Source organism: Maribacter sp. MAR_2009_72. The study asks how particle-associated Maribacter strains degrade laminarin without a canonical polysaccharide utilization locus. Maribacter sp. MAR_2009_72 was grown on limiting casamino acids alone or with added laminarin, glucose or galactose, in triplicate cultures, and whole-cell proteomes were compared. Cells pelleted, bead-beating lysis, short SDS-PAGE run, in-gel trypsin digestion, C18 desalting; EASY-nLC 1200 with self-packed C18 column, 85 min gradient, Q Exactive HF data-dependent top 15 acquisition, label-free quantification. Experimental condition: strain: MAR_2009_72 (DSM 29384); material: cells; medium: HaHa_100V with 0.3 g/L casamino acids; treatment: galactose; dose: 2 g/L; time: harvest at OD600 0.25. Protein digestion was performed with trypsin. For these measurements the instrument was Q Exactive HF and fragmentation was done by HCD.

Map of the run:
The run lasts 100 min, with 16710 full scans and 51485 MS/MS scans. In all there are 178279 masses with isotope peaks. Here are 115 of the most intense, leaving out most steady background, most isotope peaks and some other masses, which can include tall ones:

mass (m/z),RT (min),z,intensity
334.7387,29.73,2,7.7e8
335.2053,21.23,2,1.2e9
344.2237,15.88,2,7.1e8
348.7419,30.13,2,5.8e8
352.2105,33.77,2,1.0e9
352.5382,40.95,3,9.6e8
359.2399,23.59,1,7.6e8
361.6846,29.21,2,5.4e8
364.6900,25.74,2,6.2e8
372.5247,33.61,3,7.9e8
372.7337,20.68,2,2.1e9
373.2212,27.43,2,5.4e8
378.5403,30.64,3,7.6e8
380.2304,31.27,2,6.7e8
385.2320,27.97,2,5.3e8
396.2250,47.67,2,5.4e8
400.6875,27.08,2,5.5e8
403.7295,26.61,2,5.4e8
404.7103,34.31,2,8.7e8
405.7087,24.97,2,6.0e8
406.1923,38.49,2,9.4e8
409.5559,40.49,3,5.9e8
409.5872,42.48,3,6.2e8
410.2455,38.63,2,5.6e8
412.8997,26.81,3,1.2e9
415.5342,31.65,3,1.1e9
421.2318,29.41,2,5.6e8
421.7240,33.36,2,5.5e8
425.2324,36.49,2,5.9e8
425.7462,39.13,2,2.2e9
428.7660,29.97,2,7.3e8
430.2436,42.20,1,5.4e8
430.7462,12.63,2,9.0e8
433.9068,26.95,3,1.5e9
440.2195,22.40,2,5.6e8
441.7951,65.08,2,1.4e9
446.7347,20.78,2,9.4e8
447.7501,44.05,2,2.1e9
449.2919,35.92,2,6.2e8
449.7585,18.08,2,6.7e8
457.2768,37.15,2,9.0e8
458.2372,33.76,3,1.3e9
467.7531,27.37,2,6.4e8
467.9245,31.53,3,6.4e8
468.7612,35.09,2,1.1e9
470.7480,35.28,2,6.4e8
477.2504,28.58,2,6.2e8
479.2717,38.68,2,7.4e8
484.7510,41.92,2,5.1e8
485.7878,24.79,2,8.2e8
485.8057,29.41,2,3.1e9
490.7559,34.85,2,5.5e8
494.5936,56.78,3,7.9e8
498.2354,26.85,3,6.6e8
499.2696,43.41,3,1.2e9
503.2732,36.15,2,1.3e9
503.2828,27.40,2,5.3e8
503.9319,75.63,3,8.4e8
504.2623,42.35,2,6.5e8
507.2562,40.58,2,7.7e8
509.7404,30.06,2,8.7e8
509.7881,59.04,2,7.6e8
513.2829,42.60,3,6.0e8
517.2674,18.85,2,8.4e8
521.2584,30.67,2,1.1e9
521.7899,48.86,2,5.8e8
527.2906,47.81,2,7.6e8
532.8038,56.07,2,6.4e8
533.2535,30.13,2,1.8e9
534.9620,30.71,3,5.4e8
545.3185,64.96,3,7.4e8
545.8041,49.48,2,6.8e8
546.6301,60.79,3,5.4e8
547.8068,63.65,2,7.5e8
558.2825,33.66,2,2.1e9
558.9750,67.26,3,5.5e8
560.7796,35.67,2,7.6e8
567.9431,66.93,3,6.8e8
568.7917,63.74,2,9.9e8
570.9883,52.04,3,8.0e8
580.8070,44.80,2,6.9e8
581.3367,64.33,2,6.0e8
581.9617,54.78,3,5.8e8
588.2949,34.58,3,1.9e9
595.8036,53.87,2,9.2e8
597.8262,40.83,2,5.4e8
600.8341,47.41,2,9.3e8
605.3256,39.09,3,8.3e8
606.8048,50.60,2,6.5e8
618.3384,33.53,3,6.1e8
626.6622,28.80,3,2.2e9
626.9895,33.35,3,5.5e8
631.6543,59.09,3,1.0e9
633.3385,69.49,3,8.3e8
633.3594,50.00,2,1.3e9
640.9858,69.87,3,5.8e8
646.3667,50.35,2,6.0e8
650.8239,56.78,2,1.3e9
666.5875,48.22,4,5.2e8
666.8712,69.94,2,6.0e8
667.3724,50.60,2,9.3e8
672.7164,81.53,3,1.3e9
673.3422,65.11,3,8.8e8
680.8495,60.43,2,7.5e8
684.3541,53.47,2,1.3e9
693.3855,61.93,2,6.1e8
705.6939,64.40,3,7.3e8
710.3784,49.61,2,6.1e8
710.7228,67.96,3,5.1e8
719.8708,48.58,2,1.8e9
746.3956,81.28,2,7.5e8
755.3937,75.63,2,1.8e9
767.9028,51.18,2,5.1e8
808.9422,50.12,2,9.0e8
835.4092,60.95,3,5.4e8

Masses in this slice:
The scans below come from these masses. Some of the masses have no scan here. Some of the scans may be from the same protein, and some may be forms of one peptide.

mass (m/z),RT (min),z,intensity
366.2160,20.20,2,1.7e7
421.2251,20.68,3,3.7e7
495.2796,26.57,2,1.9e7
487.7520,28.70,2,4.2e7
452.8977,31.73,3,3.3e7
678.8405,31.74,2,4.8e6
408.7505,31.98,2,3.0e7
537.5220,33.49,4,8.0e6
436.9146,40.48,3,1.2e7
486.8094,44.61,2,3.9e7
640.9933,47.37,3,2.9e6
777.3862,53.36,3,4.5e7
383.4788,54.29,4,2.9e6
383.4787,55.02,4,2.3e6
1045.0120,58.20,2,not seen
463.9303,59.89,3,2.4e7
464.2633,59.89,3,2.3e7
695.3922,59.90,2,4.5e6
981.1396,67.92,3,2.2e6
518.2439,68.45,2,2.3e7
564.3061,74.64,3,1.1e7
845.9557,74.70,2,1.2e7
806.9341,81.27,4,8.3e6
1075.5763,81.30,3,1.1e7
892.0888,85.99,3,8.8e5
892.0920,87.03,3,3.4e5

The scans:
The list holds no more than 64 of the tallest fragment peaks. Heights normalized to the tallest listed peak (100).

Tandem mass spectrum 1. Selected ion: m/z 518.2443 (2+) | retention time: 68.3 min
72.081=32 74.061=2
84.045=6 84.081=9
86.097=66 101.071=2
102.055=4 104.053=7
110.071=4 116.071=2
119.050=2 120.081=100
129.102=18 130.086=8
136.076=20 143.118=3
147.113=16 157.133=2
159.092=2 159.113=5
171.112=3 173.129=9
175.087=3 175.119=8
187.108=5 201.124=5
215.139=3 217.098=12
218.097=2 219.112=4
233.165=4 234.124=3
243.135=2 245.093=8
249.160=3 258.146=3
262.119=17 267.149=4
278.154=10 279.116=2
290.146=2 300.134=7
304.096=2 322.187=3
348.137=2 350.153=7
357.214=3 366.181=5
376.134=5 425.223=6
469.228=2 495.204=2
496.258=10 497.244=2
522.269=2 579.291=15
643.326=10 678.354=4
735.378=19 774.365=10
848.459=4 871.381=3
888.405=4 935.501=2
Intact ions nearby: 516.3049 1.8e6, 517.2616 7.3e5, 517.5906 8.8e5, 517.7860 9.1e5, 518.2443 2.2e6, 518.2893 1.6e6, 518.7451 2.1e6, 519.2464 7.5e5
Interpretation: FNMFAFMK
How sure: secure, 99%
Marked peaks: K-NH3 immonium (84.08) | M immonium (104.05) | F immonium (120.08) | y1-H2O (129.10) | y1-NH3 (130.09) | y1 (147.11) | a2 (234.12) | b2-NH3 (245.09) | b2 (262.12) | y2 (278.15) | internal MFA (350.15) | internal FAF (366.18) | b3-NH3 (376.13) | y3 (425.22) | y4 (496.26) | y5 (643.33) | y6 (774.37) | y7-NH3 (871.38) | y7 (888.41)

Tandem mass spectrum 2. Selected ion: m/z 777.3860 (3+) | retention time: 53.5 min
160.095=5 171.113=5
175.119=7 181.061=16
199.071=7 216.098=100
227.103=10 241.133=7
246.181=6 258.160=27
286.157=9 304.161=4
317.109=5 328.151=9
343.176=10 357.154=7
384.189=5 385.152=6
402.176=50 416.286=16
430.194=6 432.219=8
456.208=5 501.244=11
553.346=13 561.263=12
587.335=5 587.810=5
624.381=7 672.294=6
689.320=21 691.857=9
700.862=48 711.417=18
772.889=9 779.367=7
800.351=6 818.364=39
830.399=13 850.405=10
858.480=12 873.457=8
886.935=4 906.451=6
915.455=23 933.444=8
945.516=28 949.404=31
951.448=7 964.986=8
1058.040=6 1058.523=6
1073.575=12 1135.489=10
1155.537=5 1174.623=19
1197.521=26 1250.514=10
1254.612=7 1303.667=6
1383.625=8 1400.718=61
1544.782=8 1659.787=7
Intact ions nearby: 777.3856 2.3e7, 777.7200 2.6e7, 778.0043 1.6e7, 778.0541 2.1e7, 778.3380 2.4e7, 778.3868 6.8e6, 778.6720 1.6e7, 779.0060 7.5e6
Interpretation: SQWVGIDGSPETQSFSAHGLVK
How sure: secure, 99%
Marked peaks: b2-NH3 (199.07) | b2 (216.10) | internal PE (227.10) | y2 (246.18) | internal WV-CO (258.16) | internal WV (286.16) | internal PET (328.15) | internal WVG (343.18) | b3-NH3 (385.15) | b3 (402.18) | y4 (416.29) | internal PETQ (456.21) | b4 (501.24) | y5 (553.35) | y11²⁺ (587.81) | y6 (624.38) | y13-H2O²⁺ (691.86) | y13²⁺ (700.86) | y7 (711.42) | y15²⁺ (772.89) | y16²⁺ (830.40) | y8 (858.48) | y17²⁺ (886.94) | y18-H2O²⁺ (906.45) | y18²⁺ (915.46) | y9 (945.52) | y19²⁺ (964.99) | y20²⁺ (1058.04) | y10 (1073.58) | y11 (1174.62) | y12 (1303.67) | y13 (1400.72) | y15 (1544.78) | y16 (1659.79)
Probably mixed in: IGEVHDGAATMDWMEQEQER (3+, m/z 778.00): b2 (171.11) | y1 (175.12) | y2 (304.16) | y3 (432.22) | y4 (561.26) | y5 (689.32) | b8 (779.37) | y6 (818.36) | b9 (850.41) | y7 (949.40) | b10 (951.45) | y8 (1135.49) | b12 (1197.52) | y9 (1250.51)

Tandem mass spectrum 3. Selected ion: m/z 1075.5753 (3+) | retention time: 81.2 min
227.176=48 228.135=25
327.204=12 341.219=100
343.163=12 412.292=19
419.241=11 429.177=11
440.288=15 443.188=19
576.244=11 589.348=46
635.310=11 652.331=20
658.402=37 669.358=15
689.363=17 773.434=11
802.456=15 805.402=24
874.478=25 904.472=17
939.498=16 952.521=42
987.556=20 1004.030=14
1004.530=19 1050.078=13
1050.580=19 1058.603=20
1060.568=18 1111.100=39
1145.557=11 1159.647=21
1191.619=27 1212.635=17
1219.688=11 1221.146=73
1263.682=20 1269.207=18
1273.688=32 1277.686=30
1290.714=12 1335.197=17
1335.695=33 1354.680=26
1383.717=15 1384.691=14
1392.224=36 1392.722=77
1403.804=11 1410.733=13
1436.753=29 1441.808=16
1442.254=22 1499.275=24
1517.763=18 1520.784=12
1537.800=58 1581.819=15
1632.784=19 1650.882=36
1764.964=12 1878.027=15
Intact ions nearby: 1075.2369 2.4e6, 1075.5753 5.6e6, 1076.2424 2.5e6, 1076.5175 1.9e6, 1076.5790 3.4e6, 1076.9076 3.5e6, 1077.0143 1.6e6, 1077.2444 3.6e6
Interpretation: ILNVNDLGYTLENLLTYNTALTDRQNLK picked at isotope +2
How sure: secure, 99%
Marked peaks: b2 (227.18) | internal LN (228.14) | internal LNV (327.20) | b3 (341.22) | internal NDL (343.16) | a4 (412.29) | b4 (440.29) | internal NVND (443.19) | b6-NH3 (652.33) | y5 (658.40) | b6 (669.36) | y6 (773.43) | y7 (874.48) | y16²⁺ (939.50) | y8 (987.56) | y17²⁺ (1004.03) | y17²⁺+i (1004.53) | y9 (1058.60) | y18²⁺ (1060.57) | y19²⁺ (1111.10) | y10 (1159.65) | y21-NH3²⁺ (1212.64) | y21²⁺ (1221.15) | y11 (1273.69) | y22²⁺ (1277.69) | y23²⁺ (1335.20) | y23²⁺+i (1335.70) | y24-NH3²⁺ (1383.72) | y24²⁺ (1392.22) | y24²⁺+i (1392.72) | y12 (1436.75) | y13-NH3 (1520.78) | y13 (1537.80) | y14 (1650.88) | y16 (1878.03)

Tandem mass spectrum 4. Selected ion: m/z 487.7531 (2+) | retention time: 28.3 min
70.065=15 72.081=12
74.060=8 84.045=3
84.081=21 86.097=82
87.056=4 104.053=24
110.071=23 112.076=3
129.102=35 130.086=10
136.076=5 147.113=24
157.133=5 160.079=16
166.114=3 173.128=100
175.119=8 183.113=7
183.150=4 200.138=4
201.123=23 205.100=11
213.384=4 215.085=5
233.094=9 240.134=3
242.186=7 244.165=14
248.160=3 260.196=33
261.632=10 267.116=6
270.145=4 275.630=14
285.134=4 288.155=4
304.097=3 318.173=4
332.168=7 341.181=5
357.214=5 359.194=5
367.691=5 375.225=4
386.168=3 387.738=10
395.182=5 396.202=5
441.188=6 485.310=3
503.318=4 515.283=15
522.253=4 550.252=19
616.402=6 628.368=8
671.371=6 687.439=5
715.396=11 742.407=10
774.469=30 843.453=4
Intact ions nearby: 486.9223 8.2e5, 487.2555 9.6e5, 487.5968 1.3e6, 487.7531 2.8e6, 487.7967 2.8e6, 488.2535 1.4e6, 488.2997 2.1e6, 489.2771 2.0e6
Interpretation: MTAADQLPK
How sure: probable, 90%
Marked peaks: P immonium (70.07) | T immonium (74.06) | Q-NH3 immonium (84.05) | K-NH3 immonium (84.08) | L/I immonium (86.10) | M immonium (104.05) | y1-H2O (129.10) | y1-NH3 (130.09) | y1 (147.11) | a2 (205.10) | b2-H2O (215.09) | b2 (233.09) | y2 (244.17) | internal AADQ (386.17) | y4 (485.31) | y6 (671.37) | y7 (742.41) | y8 (843.45)

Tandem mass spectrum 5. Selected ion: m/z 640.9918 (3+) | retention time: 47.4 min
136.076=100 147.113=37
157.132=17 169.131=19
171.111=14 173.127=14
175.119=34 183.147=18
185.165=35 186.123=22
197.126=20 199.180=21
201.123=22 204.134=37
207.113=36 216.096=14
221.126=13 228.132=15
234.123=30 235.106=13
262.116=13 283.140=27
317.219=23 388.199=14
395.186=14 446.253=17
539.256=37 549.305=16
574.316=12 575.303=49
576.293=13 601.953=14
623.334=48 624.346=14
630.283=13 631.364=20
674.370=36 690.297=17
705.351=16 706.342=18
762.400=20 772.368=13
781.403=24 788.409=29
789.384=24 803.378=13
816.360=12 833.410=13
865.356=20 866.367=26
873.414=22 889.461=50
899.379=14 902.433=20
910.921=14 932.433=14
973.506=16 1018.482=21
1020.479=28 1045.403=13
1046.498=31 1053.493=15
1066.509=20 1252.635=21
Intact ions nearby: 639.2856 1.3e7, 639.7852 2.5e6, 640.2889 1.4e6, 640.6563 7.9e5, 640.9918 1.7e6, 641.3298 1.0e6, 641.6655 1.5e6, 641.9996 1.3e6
Interpretation: VPYKEGDIETNVEELGK picked at isotope +1
How sure: secure, 99%
Marked peaks: Y immonium (136.08) | y1 (147.11) | a2 (169.13) | y2-H2O (186.12) | b2 (197.13) | y2 (204.13) | y3 (317.22) | b7²⁺ (395.19) | y4 (446.25) | y5 (575.30) | y6 (674.37) | y14-NH3²⁺ (772.37) | y7 (788.41) | b7 (789.38) | y8 (889.46) | y16-NH3²⁺ (902.43)

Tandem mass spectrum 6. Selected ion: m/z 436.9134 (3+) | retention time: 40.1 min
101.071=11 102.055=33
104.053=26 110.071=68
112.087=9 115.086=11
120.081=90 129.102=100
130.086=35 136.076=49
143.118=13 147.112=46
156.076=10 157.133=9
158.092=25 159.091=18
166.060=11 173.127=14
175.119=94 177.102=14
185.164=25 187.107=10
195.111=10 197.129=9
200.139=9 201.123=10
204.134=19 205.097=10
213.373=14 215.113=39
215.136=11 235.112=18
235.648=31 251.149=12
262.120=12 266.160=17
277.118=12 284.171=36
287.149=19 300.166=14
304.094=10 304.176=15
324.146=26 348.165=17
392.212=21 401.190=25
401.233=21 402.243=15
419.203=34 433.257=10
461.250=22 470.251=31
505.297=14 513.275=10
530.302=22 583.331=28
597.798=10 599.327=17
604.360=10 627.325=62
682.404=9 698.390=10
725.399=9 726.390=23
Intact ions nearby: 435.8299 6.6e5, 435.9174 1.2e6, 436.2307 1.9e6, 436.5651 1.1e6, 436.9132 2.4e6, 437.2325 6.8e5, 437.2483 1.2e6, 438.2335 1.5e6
Interpretation: FRPPEVLWHK
How sure: secure, 99%
Marked peaks: E immonium (102.06) | H immonium (110.07) | R-NH3 immonium (112.09) | F immonium (120.08) | y1-H2O (129.10) | y1-NH3 (130.09) | y1 (147.11) | W immonium (159.09) | y2-H2O (266.16) | y2 (284.17) | b2-NH3 (287.15) | b2 (304.18) | b3 (401.23) | y3 (470.25) | b8²⁺ (513.28) | y4 (583.33) | a5 (599.33) | b5 (627.33) | y5 (682.40) | b6 (726.39)

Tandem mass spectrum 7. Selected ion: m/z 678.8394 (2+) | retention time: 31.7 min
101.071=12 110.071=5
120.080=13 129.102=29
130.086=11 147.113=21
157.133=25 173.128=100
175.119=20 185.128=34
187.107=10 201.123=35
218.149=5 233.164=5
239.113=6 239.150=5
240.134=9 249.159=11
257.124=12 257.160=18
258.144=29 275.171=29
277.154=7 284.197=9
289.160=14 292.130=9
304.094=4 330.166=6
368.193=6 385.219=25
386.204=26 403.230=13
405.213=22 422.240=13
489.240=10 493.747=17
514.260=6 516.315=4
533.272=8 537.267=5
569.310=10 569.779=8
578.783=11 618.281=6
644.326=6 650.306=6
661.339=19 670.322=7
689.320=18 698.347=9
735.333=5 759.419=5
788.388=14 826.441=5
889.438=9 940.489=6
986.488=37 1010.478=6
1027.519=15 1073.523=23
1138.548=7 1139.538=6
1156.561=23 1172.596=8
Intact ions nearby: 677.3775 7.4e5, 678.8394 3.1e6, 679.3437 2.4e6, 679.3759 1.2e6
Interpretation: SIESNKEFFQK
How sure: probable, 90%
Marked peaks: Q immonium (101.07) | F immonium (120.08) | y1-H2O (129.10) | y1-NH3 (130.09) | y1 (147.11) | a2 (173.13) | b2 (201.12) | y2-H2O (257.16) | y2-NH3 (258.14) | y2 (275.17) | b3 (330.17) | y3-NH3 (405.21) | y3 (422.24) | y8²⁺ (514.26) | y4 (569.31) | y9-H2O²⁺ (569.78) | y9²⁺ (578.78) | precursor-NH3²⁺ (670.32) | y5 (698.35) | b7 (788.39) | y6 (826.44) | y7 (940.49) | y8-NH3 (1010.48) | y8 (1027.52) | y9-H2O (1138.55) | y9-NH3 (1139.54) | y9 (1156.56)
Probably mixed in: AIVSPTVAEGQER (2+, m/z 678.86): y1 (175.12) | b2 (185.13) | b3 (284.20) | y4 (489.24) | y5 (618.28) | y6 (689.32) | y8 (889.44) | y9 (986.49) | y10 (1073.52) | y11 (1172.60)

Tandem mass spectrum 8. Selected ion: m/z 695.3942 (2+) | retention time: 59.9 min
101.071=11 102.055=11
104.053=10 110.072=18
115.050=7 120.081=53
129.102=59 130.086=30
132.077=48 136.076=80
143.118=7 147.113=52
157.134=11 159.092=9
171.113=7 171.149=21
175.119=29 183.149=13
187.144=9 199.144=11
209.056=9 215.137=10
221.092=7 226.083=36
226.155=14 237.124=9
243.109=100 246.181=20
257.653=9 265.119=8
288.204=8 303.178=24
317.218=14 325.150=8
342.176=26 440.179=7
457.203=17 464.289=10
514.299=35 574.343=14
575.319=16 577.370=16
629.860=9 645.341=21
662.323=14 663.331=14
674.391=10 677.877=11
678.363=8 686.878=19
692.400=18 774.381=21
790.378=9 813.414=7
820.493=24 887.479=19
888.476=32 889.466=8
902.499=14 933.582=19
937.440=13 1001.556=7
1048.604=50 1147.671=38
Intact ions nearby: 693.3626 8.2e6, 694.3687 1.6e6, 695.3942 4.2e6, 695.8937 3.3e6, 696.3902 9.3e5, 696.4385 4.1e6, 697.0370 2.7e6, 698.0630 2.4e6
Interpretation: NQVDIKDLFAVK
How sure: secure, 99%
Marked peaks: Q immonium (101.07) | F immonium (120.08) | y1-H2O (129.10) | y1-NH3 (130.09) | internal AV-CO (143.12) | y1 (147.11) | internal AV (171.11) | b2-NH3 (226.08) | b2 (243.11) | y2 (246.18) | y3 (317.22) | b3-NH3 (325.15) | b3 (342.18) | b4-NH3 (440.18) | b4 (457.20) | y4 (464.29) | y10²⁺ (574.34) | y5 (577.37) | y11-NH3²⁺ (629.86) | y6-H2O (674.39) | precursor-NH3²⁺ (686.88) | y6 (692.40) | b7 (813.41) | y7 (820.49) | y8 (933.58) | y9 (1048.60) | y10 (1147.67)

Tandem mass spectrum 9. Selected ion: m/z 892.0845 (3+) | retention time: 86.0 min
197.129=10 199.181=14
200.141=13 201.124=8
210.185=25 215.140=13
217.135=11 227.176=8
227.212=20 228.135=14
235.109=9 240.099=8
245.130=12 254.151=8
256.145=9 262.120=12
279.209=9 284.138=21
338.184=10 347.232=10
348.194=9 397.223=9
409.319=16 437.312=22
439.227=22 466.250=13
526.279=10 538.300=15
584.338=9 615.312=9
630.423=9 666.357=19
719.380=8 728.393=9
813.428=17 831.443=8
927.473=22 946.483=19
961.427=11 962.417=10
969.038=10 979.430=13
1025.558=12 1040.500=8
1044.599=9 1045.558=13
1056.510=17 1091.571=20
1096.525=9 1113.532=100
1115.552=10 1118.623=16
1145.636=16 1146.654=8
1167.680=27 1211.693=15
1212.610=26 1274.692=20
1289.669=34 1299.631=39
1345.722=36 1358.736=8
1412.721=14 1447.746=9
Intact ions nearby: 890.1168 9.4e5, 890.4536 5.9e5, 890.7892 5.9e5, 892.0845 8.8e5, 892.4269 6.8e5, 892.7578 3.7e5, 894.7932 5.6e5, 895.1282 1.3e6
Interpretation: FNSEWDVTPWLSVGENFQVTYR
How sure: probable, 90%
Marked peaks: b2 (262.12) | y2 (338.18) | internal PWL (397.22) | y3 (439.23) | y4 (538.30) | y5 (666.36) | y6 (813.43) | y7 (927.47) | b8 (979.43) | y8 (1056.51) | y9-NH3 (1096.53) | y9 (1113.53) | y10 (1212.61) | y11 (1299.63) | y12 (1412.72)

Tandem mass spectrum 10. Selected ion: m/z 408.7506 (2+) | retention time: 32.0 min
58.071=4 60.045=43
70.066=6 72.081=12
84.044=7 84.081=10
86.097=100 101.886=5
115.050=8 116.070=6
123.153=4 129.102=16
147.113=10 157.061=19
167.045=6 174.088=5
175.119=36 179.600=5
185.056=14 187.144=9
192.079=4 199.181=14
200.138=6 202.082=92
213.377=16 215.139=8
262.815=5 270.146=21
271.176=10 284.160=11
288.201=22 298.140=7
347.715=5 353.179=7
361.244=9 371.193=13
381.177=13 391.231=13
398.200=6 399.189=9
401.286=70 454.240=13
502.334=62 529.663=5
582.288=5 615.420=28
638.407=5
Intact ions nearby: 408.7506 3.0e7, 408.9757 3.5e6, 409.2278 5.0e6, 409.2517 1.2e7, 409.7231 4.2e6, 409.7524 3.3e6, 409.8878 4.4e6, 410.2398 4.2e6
Interpretation: SNLTIIR
How sure: uncertain, 50%
Close rivals: SNITILR, uncertain, 50%
Leucine and isoleucine cannot be told apart here.
Marked peaks under the best match: a1 (60.05) | L/I immonium (86.10) | a2 (174.09) | y1 (175.12) | b2-NH3 (185.06) | internal LT-CO (187.14) | b2 (202.08) | internal LT (215.14) | y2-NH3 (271.18) | y2 (288.20) | b3-NH3 (298.14) | b4-H2O (398.20) | b4-NH3 (399.19) | y3 (401.29) | y4 (502.33) | y5 (615.42)

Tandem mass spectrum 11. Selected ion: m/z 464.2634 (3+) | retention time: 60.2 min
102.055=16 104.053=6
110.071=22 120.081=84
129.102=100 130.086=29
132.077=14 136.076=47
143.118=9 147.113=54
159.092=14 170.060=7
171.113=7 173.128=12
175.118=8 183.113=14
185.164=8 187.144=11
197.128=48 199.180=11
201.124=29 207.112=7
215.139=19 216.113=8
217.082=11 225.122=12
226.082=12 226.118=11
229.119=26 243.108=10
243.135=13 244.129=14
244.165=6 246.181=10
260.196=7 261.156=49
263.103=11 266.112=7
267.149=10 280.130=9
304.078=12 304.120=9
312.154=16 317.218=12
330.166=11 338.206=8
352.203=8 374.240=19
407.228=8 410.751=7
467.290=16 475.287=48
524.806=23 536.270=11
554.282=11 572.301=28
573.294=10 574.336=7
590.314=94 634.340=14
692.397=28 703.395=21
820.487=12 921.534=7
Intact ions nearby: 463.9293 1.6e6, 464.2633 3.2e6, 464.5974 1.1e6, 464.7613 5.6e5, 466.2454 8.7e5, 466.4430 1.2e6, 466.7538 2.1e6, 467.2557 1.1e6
Interpretation: NQVDIKDLFAVK picked at isotope +1
How sure: secure, 99%
Marked peaks: F immonium (120.08) | y1-H2O (129.10) | y1-NH3 (130.09) | y1 (147.11) | b2-NH3 (226.08) | b2 (243.11) | y2 (246.18) | y3 (317.22) | y7²⁺ (410.75) | y8²⁺ (467.29) | y9²⁺ (524.81) | y10²⁺ (574.34) | y6 (692.40) | y7 (820.49)

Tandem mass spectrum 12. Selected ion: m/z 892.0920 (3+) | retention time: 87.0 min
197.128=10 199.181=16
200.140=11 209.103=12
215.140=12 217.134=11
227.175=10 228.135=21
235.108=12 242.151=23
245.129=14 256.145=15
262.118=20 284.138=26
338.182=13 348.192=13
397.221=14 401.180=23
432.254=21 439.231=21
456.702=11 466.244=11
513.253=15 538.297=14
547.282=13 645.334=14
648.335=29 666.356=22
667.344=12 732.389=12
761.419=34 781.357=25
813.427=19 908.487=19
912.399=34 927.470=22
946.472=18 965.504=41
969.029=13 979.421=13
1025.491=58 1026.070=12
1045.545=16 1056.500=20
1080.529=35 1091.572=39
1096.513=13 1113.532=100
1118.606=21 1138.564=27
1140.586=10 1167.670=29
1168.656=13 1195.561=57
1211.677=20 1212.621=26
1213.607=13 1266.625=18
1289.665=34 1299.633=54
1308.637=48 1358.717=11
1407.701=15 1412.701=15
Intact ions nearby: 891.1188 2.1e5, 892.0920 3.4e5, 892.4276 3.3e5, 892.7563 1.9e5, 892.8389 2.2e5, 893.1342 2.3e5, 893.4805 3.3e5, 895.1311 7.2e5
Same precursor as scan 9. Shared peaks include scan 9's y4, y5, y6, y7, y8, y9, y11 and y12.
Interpretation: FNSEWDVTPWLSVGENFQVTYR
How sure: secure, 99%
Marked peaks: b2 (262.12) | y2 (338.18) | internal PWL (397.22) | internal WDV (401.18) | y3 (439.23) | y4 (538.30) | y5 (666.36) | y6 (813.43) | y7 (927.47) | b8 (979.42) | y8 (1056.50) | y9-NH3 (1096.51) | y9 (1113.53) | y10-NH3 (1195.56) | y11 (1299.63) | y12 (1412.70)
Probably mixed in: AHPDVFNMLLQVLDDGFLTDSLGR (3+, m/z 891.78): b2 (209.10) | y4 (432.25) | y5 (547.28) | y6 (648.34) | y7 (761.42) | y8 (908.49) | b8 (912.40) | y9 (965.50) | b9 (1025.49) | y10 (1080.53) | b10 (1138.56) | b11 (1266.63) | y12 (1308.64)

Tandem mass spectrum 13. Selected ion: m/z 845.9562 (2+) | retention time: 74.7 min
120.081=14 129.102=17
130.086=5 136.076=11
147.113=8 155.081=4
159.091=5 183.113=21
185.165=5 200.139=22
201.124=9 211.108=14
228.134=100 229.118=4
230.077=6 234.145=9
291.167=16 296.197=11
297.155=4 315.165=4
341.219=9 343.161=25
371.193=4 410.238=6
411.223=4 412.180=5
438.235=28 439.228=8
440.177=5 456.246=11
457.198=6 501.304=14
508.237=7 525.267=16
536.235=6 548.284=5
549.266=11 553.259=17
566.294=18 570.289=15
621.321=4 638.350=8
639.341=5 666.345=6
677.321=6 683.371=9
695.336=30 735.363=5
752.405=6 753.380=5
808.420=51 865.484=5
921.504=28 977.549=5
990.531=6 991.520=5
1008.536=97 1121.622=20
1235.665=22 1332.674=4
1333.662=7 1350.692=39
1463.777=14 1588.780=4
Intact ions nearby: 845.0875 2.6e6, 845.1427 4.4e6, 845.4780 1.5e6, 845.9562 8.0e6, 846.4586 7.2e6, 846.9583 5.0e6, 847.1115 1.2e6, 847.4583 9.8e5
Interpretation: INIDNLSILEQFGSK
How sure: secure, 99%
Marked peaks: F immonium (120.08) | y1-H2O (129.10) | y1-NH3 (130.09) | y1 (147.11) | internal LS-H2O (183.11) | a2 (200.14) | internal LS (201.12) | b2-NH3 (211.11) | b2 (228.13) | internal ID (229.12) | internal DN (230.08) | y2 (234.15) | y3 (291.17) | internal NLS-H2O (297.16) | internal NLS (315.17) | b3 (341.22) | internal NID (343.16) | internal LEQ (371.19) | y4 (438.24) | b4 (456.25) | y5-H2O (548.28) | y5-NH3 (549.27) | b5-NH3 (553.26) | y5 (566.29) | b5 (570.29) | b6-NH3 (666.35) | y6-H2O (677.32) | b6 (683.37) | y6 (695.34) | b7-NH3 (753.38) | y7 (808.42) | b8-H2O (865.48) | y8 (921.50) | y9-H2O (990.53) | y9 (1008.54) | y10 (1121.62) | y11 (1235.67) | y12-H2O (1332.67) | y12-NH3 (1333.66) | y12 (1350.69) | y13 (1463.78)

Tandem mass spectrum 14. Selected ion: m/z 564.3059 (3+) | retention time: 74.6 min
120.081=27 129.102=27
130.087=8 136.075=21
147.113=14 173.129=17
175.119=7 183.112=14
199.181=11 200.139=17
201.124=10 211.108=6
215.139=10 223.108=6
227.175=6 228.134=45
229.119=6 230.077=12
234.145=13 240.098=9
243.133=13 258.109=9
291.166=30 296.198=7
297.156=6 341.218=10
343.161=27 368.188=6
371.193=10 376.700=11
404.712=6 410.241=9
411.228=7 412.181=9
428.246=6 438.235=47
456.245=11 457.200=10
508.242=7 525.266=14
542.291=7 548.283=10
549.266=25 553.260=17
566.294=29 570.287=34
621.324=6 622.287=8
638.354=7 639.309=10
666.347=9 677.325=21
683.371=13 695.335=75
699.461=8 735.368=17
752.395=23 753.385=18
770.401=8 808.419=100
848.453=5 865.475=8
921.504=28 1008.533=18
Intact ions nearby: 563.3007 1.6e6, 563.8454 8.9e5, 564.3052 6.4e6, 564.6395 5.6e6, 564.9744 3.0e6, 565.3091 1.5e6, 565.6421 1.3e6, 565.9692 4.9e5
Same neutral mass as scan 13, at another charge and at about the same time. Shared peaks include scan 13's y2, y3, y4, y5, y6, y7, y8 and y9.
Interpretation: INIDNLSILEQFGSK
How sure: secure, 99%
Marked peaks: F immonium (120.08) | y1-H2O (129.10) | y1-NH3 (130.09) | y1 (147.11) | internal LS-CO (173.13) | internal LS-H2O (183.11) | internal IL-CO (199.18) | a2 (200.14) | internal LS (201.12) | b2-NH3 (211.11) | internal LE-CO (215.14) | internal IL (227.18) | b2 (228.13) | internal ID (229.12) | internal DN (230.08) | y2 (234.15) | internal EQ-H2O (240.10) | internal LE (243.13) | internal EQ (258.11) | y3 (291.17) | b3 (341.22) | internal NID (343.16) | internal LEQ (371.19) | y7²⁺ (404.71) | y4 (438.24) | b4 (456.25) | internal NIDN (457.20) | a5 (542.29) | y5-H2O (548.28) | y5-NH3 (549.27) | b5-NH3 (553.26) | y5 (566.29) | b5 (570.29) | b6-NH3 (666.35) | y6-H2O (677.33) | b6 (683.37) | y6 (695.34) | b7-H2O (752.40) | b7 (770.40) | y7 (808.42) | b8-H2O (865.48) | y8 (921.50) | y9 (1008.53)

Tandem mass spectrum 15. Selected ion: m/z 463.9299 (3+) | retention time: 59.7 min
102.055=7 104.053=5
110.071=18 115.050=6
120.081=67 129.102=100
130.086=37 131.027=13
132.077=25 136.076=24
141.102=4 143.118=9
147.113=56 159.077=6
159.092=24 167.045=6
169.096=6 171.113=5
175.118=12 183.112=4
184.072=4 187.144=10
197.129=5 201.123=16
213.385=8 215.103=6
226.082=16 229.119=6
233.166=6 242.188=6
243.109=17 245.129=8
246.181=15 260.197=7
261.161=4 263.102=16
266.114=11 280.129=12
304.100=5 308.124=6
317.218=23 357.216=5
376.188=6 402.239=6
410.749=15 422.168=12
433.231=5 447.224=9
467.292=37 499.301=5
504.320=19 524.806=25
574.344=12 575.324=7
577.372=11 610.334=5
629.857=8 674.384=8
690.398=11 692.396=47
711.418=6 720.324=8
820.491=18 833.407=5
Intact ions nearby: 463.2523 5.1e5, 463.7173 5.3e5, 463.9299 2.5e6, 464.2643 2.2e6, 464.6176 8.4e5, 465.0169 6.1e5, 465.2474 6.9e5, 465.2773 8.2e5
The same neutral mass as scan 8, in a different charge state and at about the same time. Shared peaks include that scan's b2, y1, y2, y3, y5, y6, y7 and y10²⁺.
Interpretation: NQVDIKDLFAVK
How sure: secure, 99%
Marked peaks: F immonium (120.08) | y1-H2O (129.10) | y1-NH3 (130.09) | internal AV-CO (143.12) | y1 (147.11) | internal AV (171.11) | internal DI-CO (201.12) | internal VD (215.10) | b2-NH3 (226.08) | internal DI (229.12) | internal LF-CO (233.17) | internal IK (242.19) | b2 (243.11) | y2 (246.18) | internal LF (261.16) | y3 (317.22) | internal DIK (357.22) | internal DLF (376.19) | y7-NH3²⁺ (402.24) | y7²⁺ (410.75) | internal DLFA (447.22) | y8²⁺ (467.29) | y9²⁺ (524.81) | y10²⁺ (574.34) | y5 (577.37) | y11-NH3²⁺ (629.86) | y6-H2O (674.38) | y6 (692.40) | y7 (820.49)

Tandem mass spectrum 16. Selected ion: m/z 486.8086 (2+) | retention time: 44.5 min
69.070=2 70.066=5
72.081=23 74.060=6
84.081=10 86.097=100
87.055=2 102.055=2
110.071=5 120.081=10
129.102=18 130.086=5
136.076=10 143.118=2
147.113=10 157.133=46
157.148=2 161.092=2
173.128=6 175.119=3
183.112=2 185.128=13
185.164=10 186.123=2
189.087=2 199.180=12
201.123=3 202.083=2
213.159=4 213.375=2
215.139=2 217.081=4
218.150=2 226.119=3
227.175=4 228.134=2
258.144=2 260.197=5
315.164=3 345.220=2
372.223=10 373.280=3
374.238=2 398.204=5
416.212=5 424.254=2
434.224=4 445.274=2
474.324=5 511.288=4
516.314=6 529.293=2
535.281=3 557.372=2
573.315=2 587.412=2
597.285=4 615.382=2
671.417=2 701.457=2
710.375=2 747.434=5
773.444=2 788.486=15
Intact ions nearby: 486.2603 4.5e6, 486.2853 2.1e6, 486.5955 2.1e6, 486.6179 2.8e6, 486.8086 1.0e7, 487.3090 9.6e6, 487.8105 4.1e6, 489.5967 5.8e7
Interpretation: ALSNITILK
How sure: secure, 99%
Marked peaks: T immonium (74.06) | K-NH3 immonium (84.08) | L/I immonium (86.10) | N immonium (87.06) | y1-H2O (129.10) | y1-NH3 (130.09) | y1 (147.11) | a2 (157.13) | internal LS-CO (173.13) | internal LS-H2O (183.11) | b2 (185.13) | internal IL-CO (199.18) | internal LS (201.12) | internal SN (202.08) | internal IT (215.14) | internal IL (227.18) | internal NI (228.13) | y2 (260.20) | internal LSN (315.16) | y3 (373.28) | internal SNIT (416.21) | y4 (474.32) | y5 (587.41) | y6 (701.46) | y7 (788.49)

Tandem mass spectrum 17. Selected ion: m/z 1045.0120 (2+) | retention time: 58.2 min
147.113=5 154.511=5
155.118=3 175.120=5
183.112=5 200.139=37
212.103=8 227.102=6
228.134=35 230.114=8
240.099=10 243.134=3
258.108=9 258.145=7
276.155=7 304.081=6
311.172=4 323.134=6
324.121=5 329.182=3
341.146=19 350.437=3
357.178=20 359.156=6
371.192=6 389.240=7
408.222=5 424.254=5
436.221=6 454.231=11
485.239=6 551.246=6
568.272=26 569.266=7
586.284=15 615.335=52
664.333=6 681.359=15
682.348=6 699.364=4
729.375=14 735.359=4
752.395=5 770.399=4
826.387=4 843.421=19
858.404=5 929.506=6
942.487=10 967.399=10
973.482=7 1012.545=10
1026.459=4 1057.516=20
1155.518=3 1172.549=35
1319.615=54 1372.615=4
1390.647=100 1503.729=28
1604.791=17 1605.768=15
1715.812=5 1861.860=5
Interpretation: NIEQTIAFDN(+0.98)VNNPELEK
How sure: secure, 99%
Marked peaks: y1 (147.11) | a2 (200.14) | internal NP (212.10) | internal PE (227.10) | b2 (228.13) | internal QT (230.11) | internal EQ-H2O (240.10) | internal IE (243.13) | internal EQ (258.11) | y2-H2O (258.15) | y2 (276.16) | internal NPE-H2O (323.13) | a3 (329.18) | internal NPE (341.15) | b3 (357.18) | internal EQT (359.16) | internal IEQ (371.19) | y3 (389.24) | internal NPEL (454.23) | b4 (485.24) | b5-H2O (568.27) | b5-NH3 (569.27) | b5 (586.28) | y5 (615.34) | b6-H2O (681.36) | b6-NH3 (682.35) | b6 (699.36) | y6 (729.38) | b7-H2O (752.40) | b7 (770.40) | y7-NH3 (826.39) | y7 (843.42) | y15-NH3²⁺ (858.40) | y8 (942.49) | y9 (1057.52) | y10-NH3 (1155.52) | y10 (1172.55) | y11 (1319.62) | y12 (1390.65) | y13 (1503.73) | y14 (1604.79) | y15-NH3 (1715.81) | y16 (1861.86)

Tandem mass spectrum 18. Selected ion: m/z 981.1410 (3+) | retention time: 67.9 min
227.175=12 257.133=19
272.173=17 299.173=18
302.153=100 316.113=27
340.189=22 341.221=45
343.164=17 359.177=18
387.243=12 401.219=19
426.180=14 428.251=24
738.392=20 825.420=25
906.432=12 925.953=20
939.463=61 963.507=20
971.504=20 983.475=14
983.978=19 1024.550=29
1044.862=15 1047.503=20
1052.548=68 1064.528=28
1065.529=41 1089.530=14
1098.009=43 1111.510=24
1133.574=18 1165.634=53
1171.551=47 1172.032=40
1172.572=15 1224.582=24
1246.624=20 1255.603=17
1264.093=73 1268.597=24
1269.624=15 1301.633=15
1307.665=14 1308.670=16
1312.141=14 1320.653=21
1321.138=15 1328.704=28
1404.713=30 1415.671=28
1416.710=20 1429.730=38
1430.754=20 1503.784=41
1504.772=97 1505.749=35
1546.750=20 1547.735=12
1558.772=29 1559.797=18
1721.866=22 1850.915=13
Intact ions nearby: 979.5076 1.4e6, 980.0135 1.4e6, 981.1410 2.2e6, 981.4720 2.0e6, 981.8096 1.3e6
Interpretation: GMIIGQFTQDEYETYILNSSAYNKR
How sure: secure, 99%
Marked peaks: internal II (227.18) | internal IGQ (299.17) | b3 (302.15) | internal ILN (341.22) | internal ILNS (428.25) | y6 (738.39) | y7 (825.42) | y15²⁺ (925.95) | y8 (939.46) | y16²⁺ (983.48) | y16²⁺+i (983.98) | y17²⁺ (1047.50) | y9 (1052.55) | y18²⁺ (1098.01) | y10 (1165.63) | y19²⁺ (1171.55) | y21²⁺ (1264.09) | y22-NH3²⁺ (1312.14) | y22²⁺ (1320.65) | y11 (1328.70) | y12 (1429.73) | y13 (1558.77) | y14 (1721.87) | y15 (1850.92)

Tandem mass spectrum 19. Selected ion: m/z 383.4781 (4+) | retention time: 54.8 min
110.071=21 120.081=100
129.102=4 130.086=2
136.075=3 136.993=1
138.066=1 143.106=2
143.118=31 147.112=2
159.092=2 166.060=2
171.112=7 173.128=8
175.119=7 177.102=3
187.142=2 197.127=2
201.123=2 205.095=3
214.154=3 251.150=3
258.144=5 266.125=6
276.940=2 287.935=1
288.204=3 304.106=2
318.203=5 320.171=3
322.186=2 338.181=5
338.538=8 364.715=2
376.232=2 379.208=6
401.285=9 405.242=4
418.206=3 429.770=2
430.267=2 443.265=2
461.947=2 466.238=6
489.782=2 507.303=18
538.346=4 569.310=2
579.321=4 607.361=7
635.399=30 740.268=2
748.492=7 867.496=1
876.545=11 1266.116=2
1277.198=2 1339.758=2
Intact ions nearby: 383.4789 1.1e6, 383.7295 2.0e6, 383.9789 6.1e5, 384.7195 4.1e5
Interpretation: FGISIHQIPHLLR
How sure: secure, 99%
Marked peaks: H immonium (110.07) | F immonium (120.08) | internal GI-CO (143.12) | internal GI (171.11) | internal IS-CO (173.13) | y1 (175.12) | a2 (177.10) | internal IS (201.12) | b2 (205.10) | internal IH (251.15) | internal GIS (258.14) | internal HQ (266.13) | y2 (288.20) | y5²⁺ (318.20) | internal SIH-H2O (320.17) | internal SIH (338.18) | y8³⁺ (338.54) | y9³⁺ (376.23) | internal IHQ (379.21) | y3 (401.29) | y10³⁺ (405.24) | y7-NH3²⁺ (430.27) | y12³⁺ (461.95) | internal SIHQ (466.24) | y8²⁺ (507.30) | y4 (538.35) | y10²⁺ (607.36) | y5 (635.40) | y6 (748.49) | y7 (876.55) | b12-NH3 (1339.76)

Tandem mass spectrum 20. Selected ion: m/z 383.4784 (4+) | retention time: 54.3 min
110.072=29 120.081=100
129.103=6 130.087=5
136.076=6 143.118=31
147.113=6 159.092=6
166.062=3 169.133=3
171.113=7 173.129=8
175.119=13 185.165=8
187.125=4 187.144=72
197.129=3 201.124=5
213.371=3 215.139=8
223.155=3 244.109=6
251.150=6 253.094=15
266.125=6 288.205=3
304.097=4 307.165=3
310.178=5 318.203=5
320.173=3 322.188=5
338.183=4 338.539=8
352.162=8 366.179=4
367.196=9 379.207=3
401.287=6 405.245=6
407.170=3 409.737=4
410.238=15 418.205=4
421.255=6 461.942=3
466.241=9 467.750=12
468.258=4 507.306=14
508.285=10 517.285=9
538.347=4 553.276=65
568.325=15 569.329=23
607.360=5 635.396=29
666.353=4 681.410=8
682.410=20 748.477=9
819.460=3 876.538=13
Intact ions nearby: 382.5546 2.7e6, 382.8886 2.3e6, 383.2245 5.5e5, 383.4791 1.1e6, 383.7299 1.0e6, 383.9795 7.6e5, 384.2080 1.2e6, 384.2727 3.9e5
Same precursor as scan 19. Shared peaks include that scan's y5²⁺, y6, y7, y8²⁺, y8³⁺, y10²⁺, y10³⁺ and y12³⁺.
Interpretation: FGISIHQIPHLLR
How sure: secure, 99%
Marked peaks: H immonium (110.07) | F immonium (120.08) | y1 (175.12) | y2 (288.21) | y5²⁺ (318.20) | internal SIH-H2O (320.17) | internal SIH (338.18) | y8³⁺ (338.54) | internal IHQ (379.21) | y3 (401.29) | y10³⁺ (405.25) | y12³⁺ (461.94) | internal SIHQ (466.24) | y8²⁺ (507.31) | y4 (538.35) | y10²⁺ (607.36) | y5 (635.40) | y6 (748.48) | y7 (876.54)

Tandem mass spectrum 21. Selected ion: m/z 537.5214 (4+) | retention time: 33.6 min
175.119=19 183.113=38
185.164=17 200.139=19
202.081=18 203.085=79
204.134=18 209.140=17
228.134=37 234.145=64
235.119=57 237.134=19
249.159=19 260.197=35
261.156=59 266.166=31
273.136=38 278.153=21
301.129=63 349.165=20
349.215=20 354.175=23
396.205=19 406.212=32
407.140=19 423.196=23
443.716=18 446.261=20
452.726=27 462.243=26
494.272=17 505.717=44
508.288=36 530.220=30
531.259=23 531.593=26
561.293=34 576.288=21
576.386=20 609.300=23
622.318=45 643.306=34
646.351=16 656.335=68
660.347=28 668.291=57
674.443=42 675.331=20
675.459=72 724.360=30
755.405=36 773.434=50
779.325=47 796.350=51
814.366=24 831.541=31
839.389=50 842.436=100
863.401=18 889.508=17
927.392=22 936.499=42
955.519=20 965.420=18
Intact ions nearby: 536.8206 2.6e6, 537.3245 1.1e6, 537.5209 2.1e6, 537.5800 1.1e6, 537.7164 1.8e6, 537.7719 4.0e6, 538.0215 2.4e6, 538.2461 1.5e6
Interpretation: INPHVMAGGNSNISVGHIDSK
How sure: probable, 90%
Marked peaks: a2 (200.14) | b2 (228.13) | y2 (234.15) | b4 (462.24) | y6 (656.34) | b6-NH3 (675.33) | y7 (755.41) | y8 (842.44) | y9 (955.52)

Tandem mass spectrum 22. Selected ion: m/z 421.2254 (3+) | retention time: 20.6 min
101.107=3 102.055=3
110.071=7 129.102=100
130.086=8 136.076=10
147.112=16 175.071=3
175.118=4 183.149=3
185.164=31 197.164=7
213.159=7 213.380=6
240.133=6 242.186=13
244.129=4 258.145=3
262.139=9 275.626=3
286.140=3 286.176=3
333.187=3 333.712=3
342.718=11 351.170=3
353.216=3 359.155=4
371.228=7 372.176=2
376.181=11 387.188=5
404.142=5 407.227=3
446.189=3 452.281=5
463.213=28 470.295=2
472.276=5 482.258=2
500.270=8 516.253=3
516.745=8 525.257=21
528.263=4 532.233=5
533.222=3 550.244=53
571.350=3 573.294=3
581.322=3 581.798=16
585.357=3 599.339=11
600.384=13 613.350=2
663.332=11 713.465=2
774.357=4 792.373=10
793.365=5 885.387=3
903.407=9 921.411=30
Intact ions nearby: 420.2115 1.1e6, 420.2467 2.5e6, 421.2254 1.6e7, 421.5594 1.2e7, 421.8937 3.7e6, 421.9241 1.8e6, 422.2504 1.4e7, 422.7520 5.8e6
Interpretation: KEISLPSSASDK
How sure: favoured, 75%
Marked peaks: a1 (101.11) | E immonium (102.06) | y1-H2O (129.10) | y1-NH3 (130.09) | y1 (147.11) | b2-H2O (240.13) | y2-H2O (244.13) | b2 (258.15) | y2 (262.14) | b5²⁺ (286.18) | b3-H2O (353.22) | b3 (371.23) | b5 (571.35)

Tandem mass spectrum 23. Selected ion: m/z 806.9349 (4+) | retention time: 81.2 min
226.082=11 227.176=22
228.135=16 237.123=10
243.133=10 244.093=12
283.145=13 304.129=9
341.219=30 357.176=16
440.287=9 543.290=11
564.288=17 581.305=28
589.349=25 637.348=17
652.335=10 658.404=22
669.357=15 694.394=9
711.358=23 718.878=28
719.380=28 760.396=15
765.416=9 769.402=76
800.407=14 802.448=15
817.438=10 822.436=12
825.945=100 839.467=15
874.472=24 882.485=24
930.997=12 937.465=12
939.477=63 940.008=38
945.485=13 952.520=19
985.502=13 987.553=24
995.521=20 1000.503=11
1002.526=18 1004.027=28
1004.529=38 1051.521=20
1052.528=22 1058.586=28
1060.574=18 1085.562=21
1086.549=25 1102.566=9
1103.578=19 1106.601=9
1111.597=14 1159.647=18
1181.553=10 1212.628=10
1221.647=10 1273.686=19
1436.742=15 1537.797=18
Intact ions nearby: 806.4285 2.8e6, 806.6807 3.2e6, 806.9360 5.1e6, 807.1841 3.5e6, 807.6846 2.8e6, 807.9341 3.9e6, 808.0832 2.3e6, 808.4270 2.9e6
Interpretation: ILNVNDLGYTLENLLTYNTALTDRQNLK picked at isotope +2
How sure: favoured, 70%
Close rivals: ILNVNDLGYTLEN(+0.98)LLTYNTALTDRQNLK picked at isotope +1, outside chance, 25%
The extra dalton could be deamidation or an isotope peak.
Marked peaks under the best match: internal EN-H2O (226.08) | b2 (227.18) | internal LN (228.14) | internal LE (243.13) | internal EN (244.09) | b3 (341.22) | internal LEN (357.18) | b4 (440.29) | y11²⁺ (637.35) | b6-NH3 (652.34) | y5 (658.40) | b6 (669.36) | y12²⁺ (718.88) | y12²⁺+i (719.38) | y13-H2O²⁺ (760.40) | b7-NH3 (765.42) | y13²⁺ (769.40) | y14-NH3²⁺ (817.44) | b8-NH3 (822.44) | y14²⁺ (825.95) | b8 (839.47) | y7 (874.47) | y15²⁺ (882.49) | y16-NH3²⁺ (931.00) | b9-NH3 (985.50) | y8 (987.55) | y17-NH3²⁺ (995.52) | b9 (1002.53) | y17²⁺ (1004.03) | y17²⁺+i (1004.53) | y9 (1058.59) | y18²⁺ (1060.57) | b10-H2O (1085.56) | b10-NH3 (1086.55) | b10 (1103.58) | y10 (1159.65) | y21-NH3²⁺ (1212.63) | y11 (1273.69) | y12 (1436.74) | y13 (1537.80)

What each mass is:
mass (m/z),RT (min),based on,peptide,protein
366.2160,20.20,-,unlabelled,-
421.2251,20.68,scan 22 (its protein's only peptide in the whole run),KEISLPSSASDK (uncertain),"PVC-type heme-binding CxxCH protein (A0ABU7IV95), if the peptide is right (rests on one peptide)"
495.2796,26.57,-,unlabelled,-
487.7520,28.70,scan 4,MTAADQLPK,-
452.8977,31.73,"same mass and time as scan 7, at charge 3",SIESNKEFFQK,-
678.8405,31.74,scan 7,SIESNKEFFQK,-
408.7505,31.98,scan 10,SNLTIIR (I or L uncertain),lysA
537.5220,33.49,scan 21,INPHVMAGGNSNISVGHIDSK,lysA
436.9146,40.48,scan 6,FRPPEVLWHK,lysA
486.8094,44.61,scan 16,ALSNITILK,a variant or close relative of lysA
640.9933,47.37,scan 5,VPYKEGDIETNVEELGK picked at isotope +1,lysA
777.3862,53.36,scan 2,SQWVGIDGSPETQSFSAHGLVK,-
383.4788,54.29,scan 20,FGISIHQIPHLLR,lysA
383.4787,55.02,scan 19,FGISIHQIPHLLR,lysA
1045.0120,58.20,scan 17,NIEQTIAFDN(+0.98)VNNPELEK,-
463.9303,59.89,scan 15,NQVDIKDLFAVK,lysA
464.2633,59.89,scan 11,NQVDIKDLFAVK picked at isotope +1,lysA
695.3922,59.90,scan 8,NQVDIKDLFAVK,lysA
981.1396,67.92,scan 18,GMIIGQFTQDEYETYILNSSAYNKR,-
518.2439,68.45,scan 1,FNMFAFMK,-
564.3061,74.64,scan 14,INIDNLSILEQFGSK,lysA
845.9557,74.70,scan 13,INIDNLSILEQFGSK,lysA
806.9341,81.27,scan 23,ILNVNDLGYTLENLLTYNTALTDRQNLK picked at isotope +2 (uncertain),-
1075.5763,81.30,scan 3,ILNVNDLGYTLENLLTYNTALTDRQNLK picked at isotope +2,-
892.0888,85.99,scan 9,FNSEWDVTPWLSVGENFQVTYR,-
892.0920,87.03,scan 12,FNSEWDVTPWLSVGENFQVTYR,-

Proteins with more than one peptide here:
- Scans 5, 6, 8, 10, 11, 13, 14, 15, 16, 19, 20 and 21: 8 peptides of Diaminopimelate decarboxylase (lysA, A0A1H4PEP9, Maribacter dokdonensis) or of its close relatives.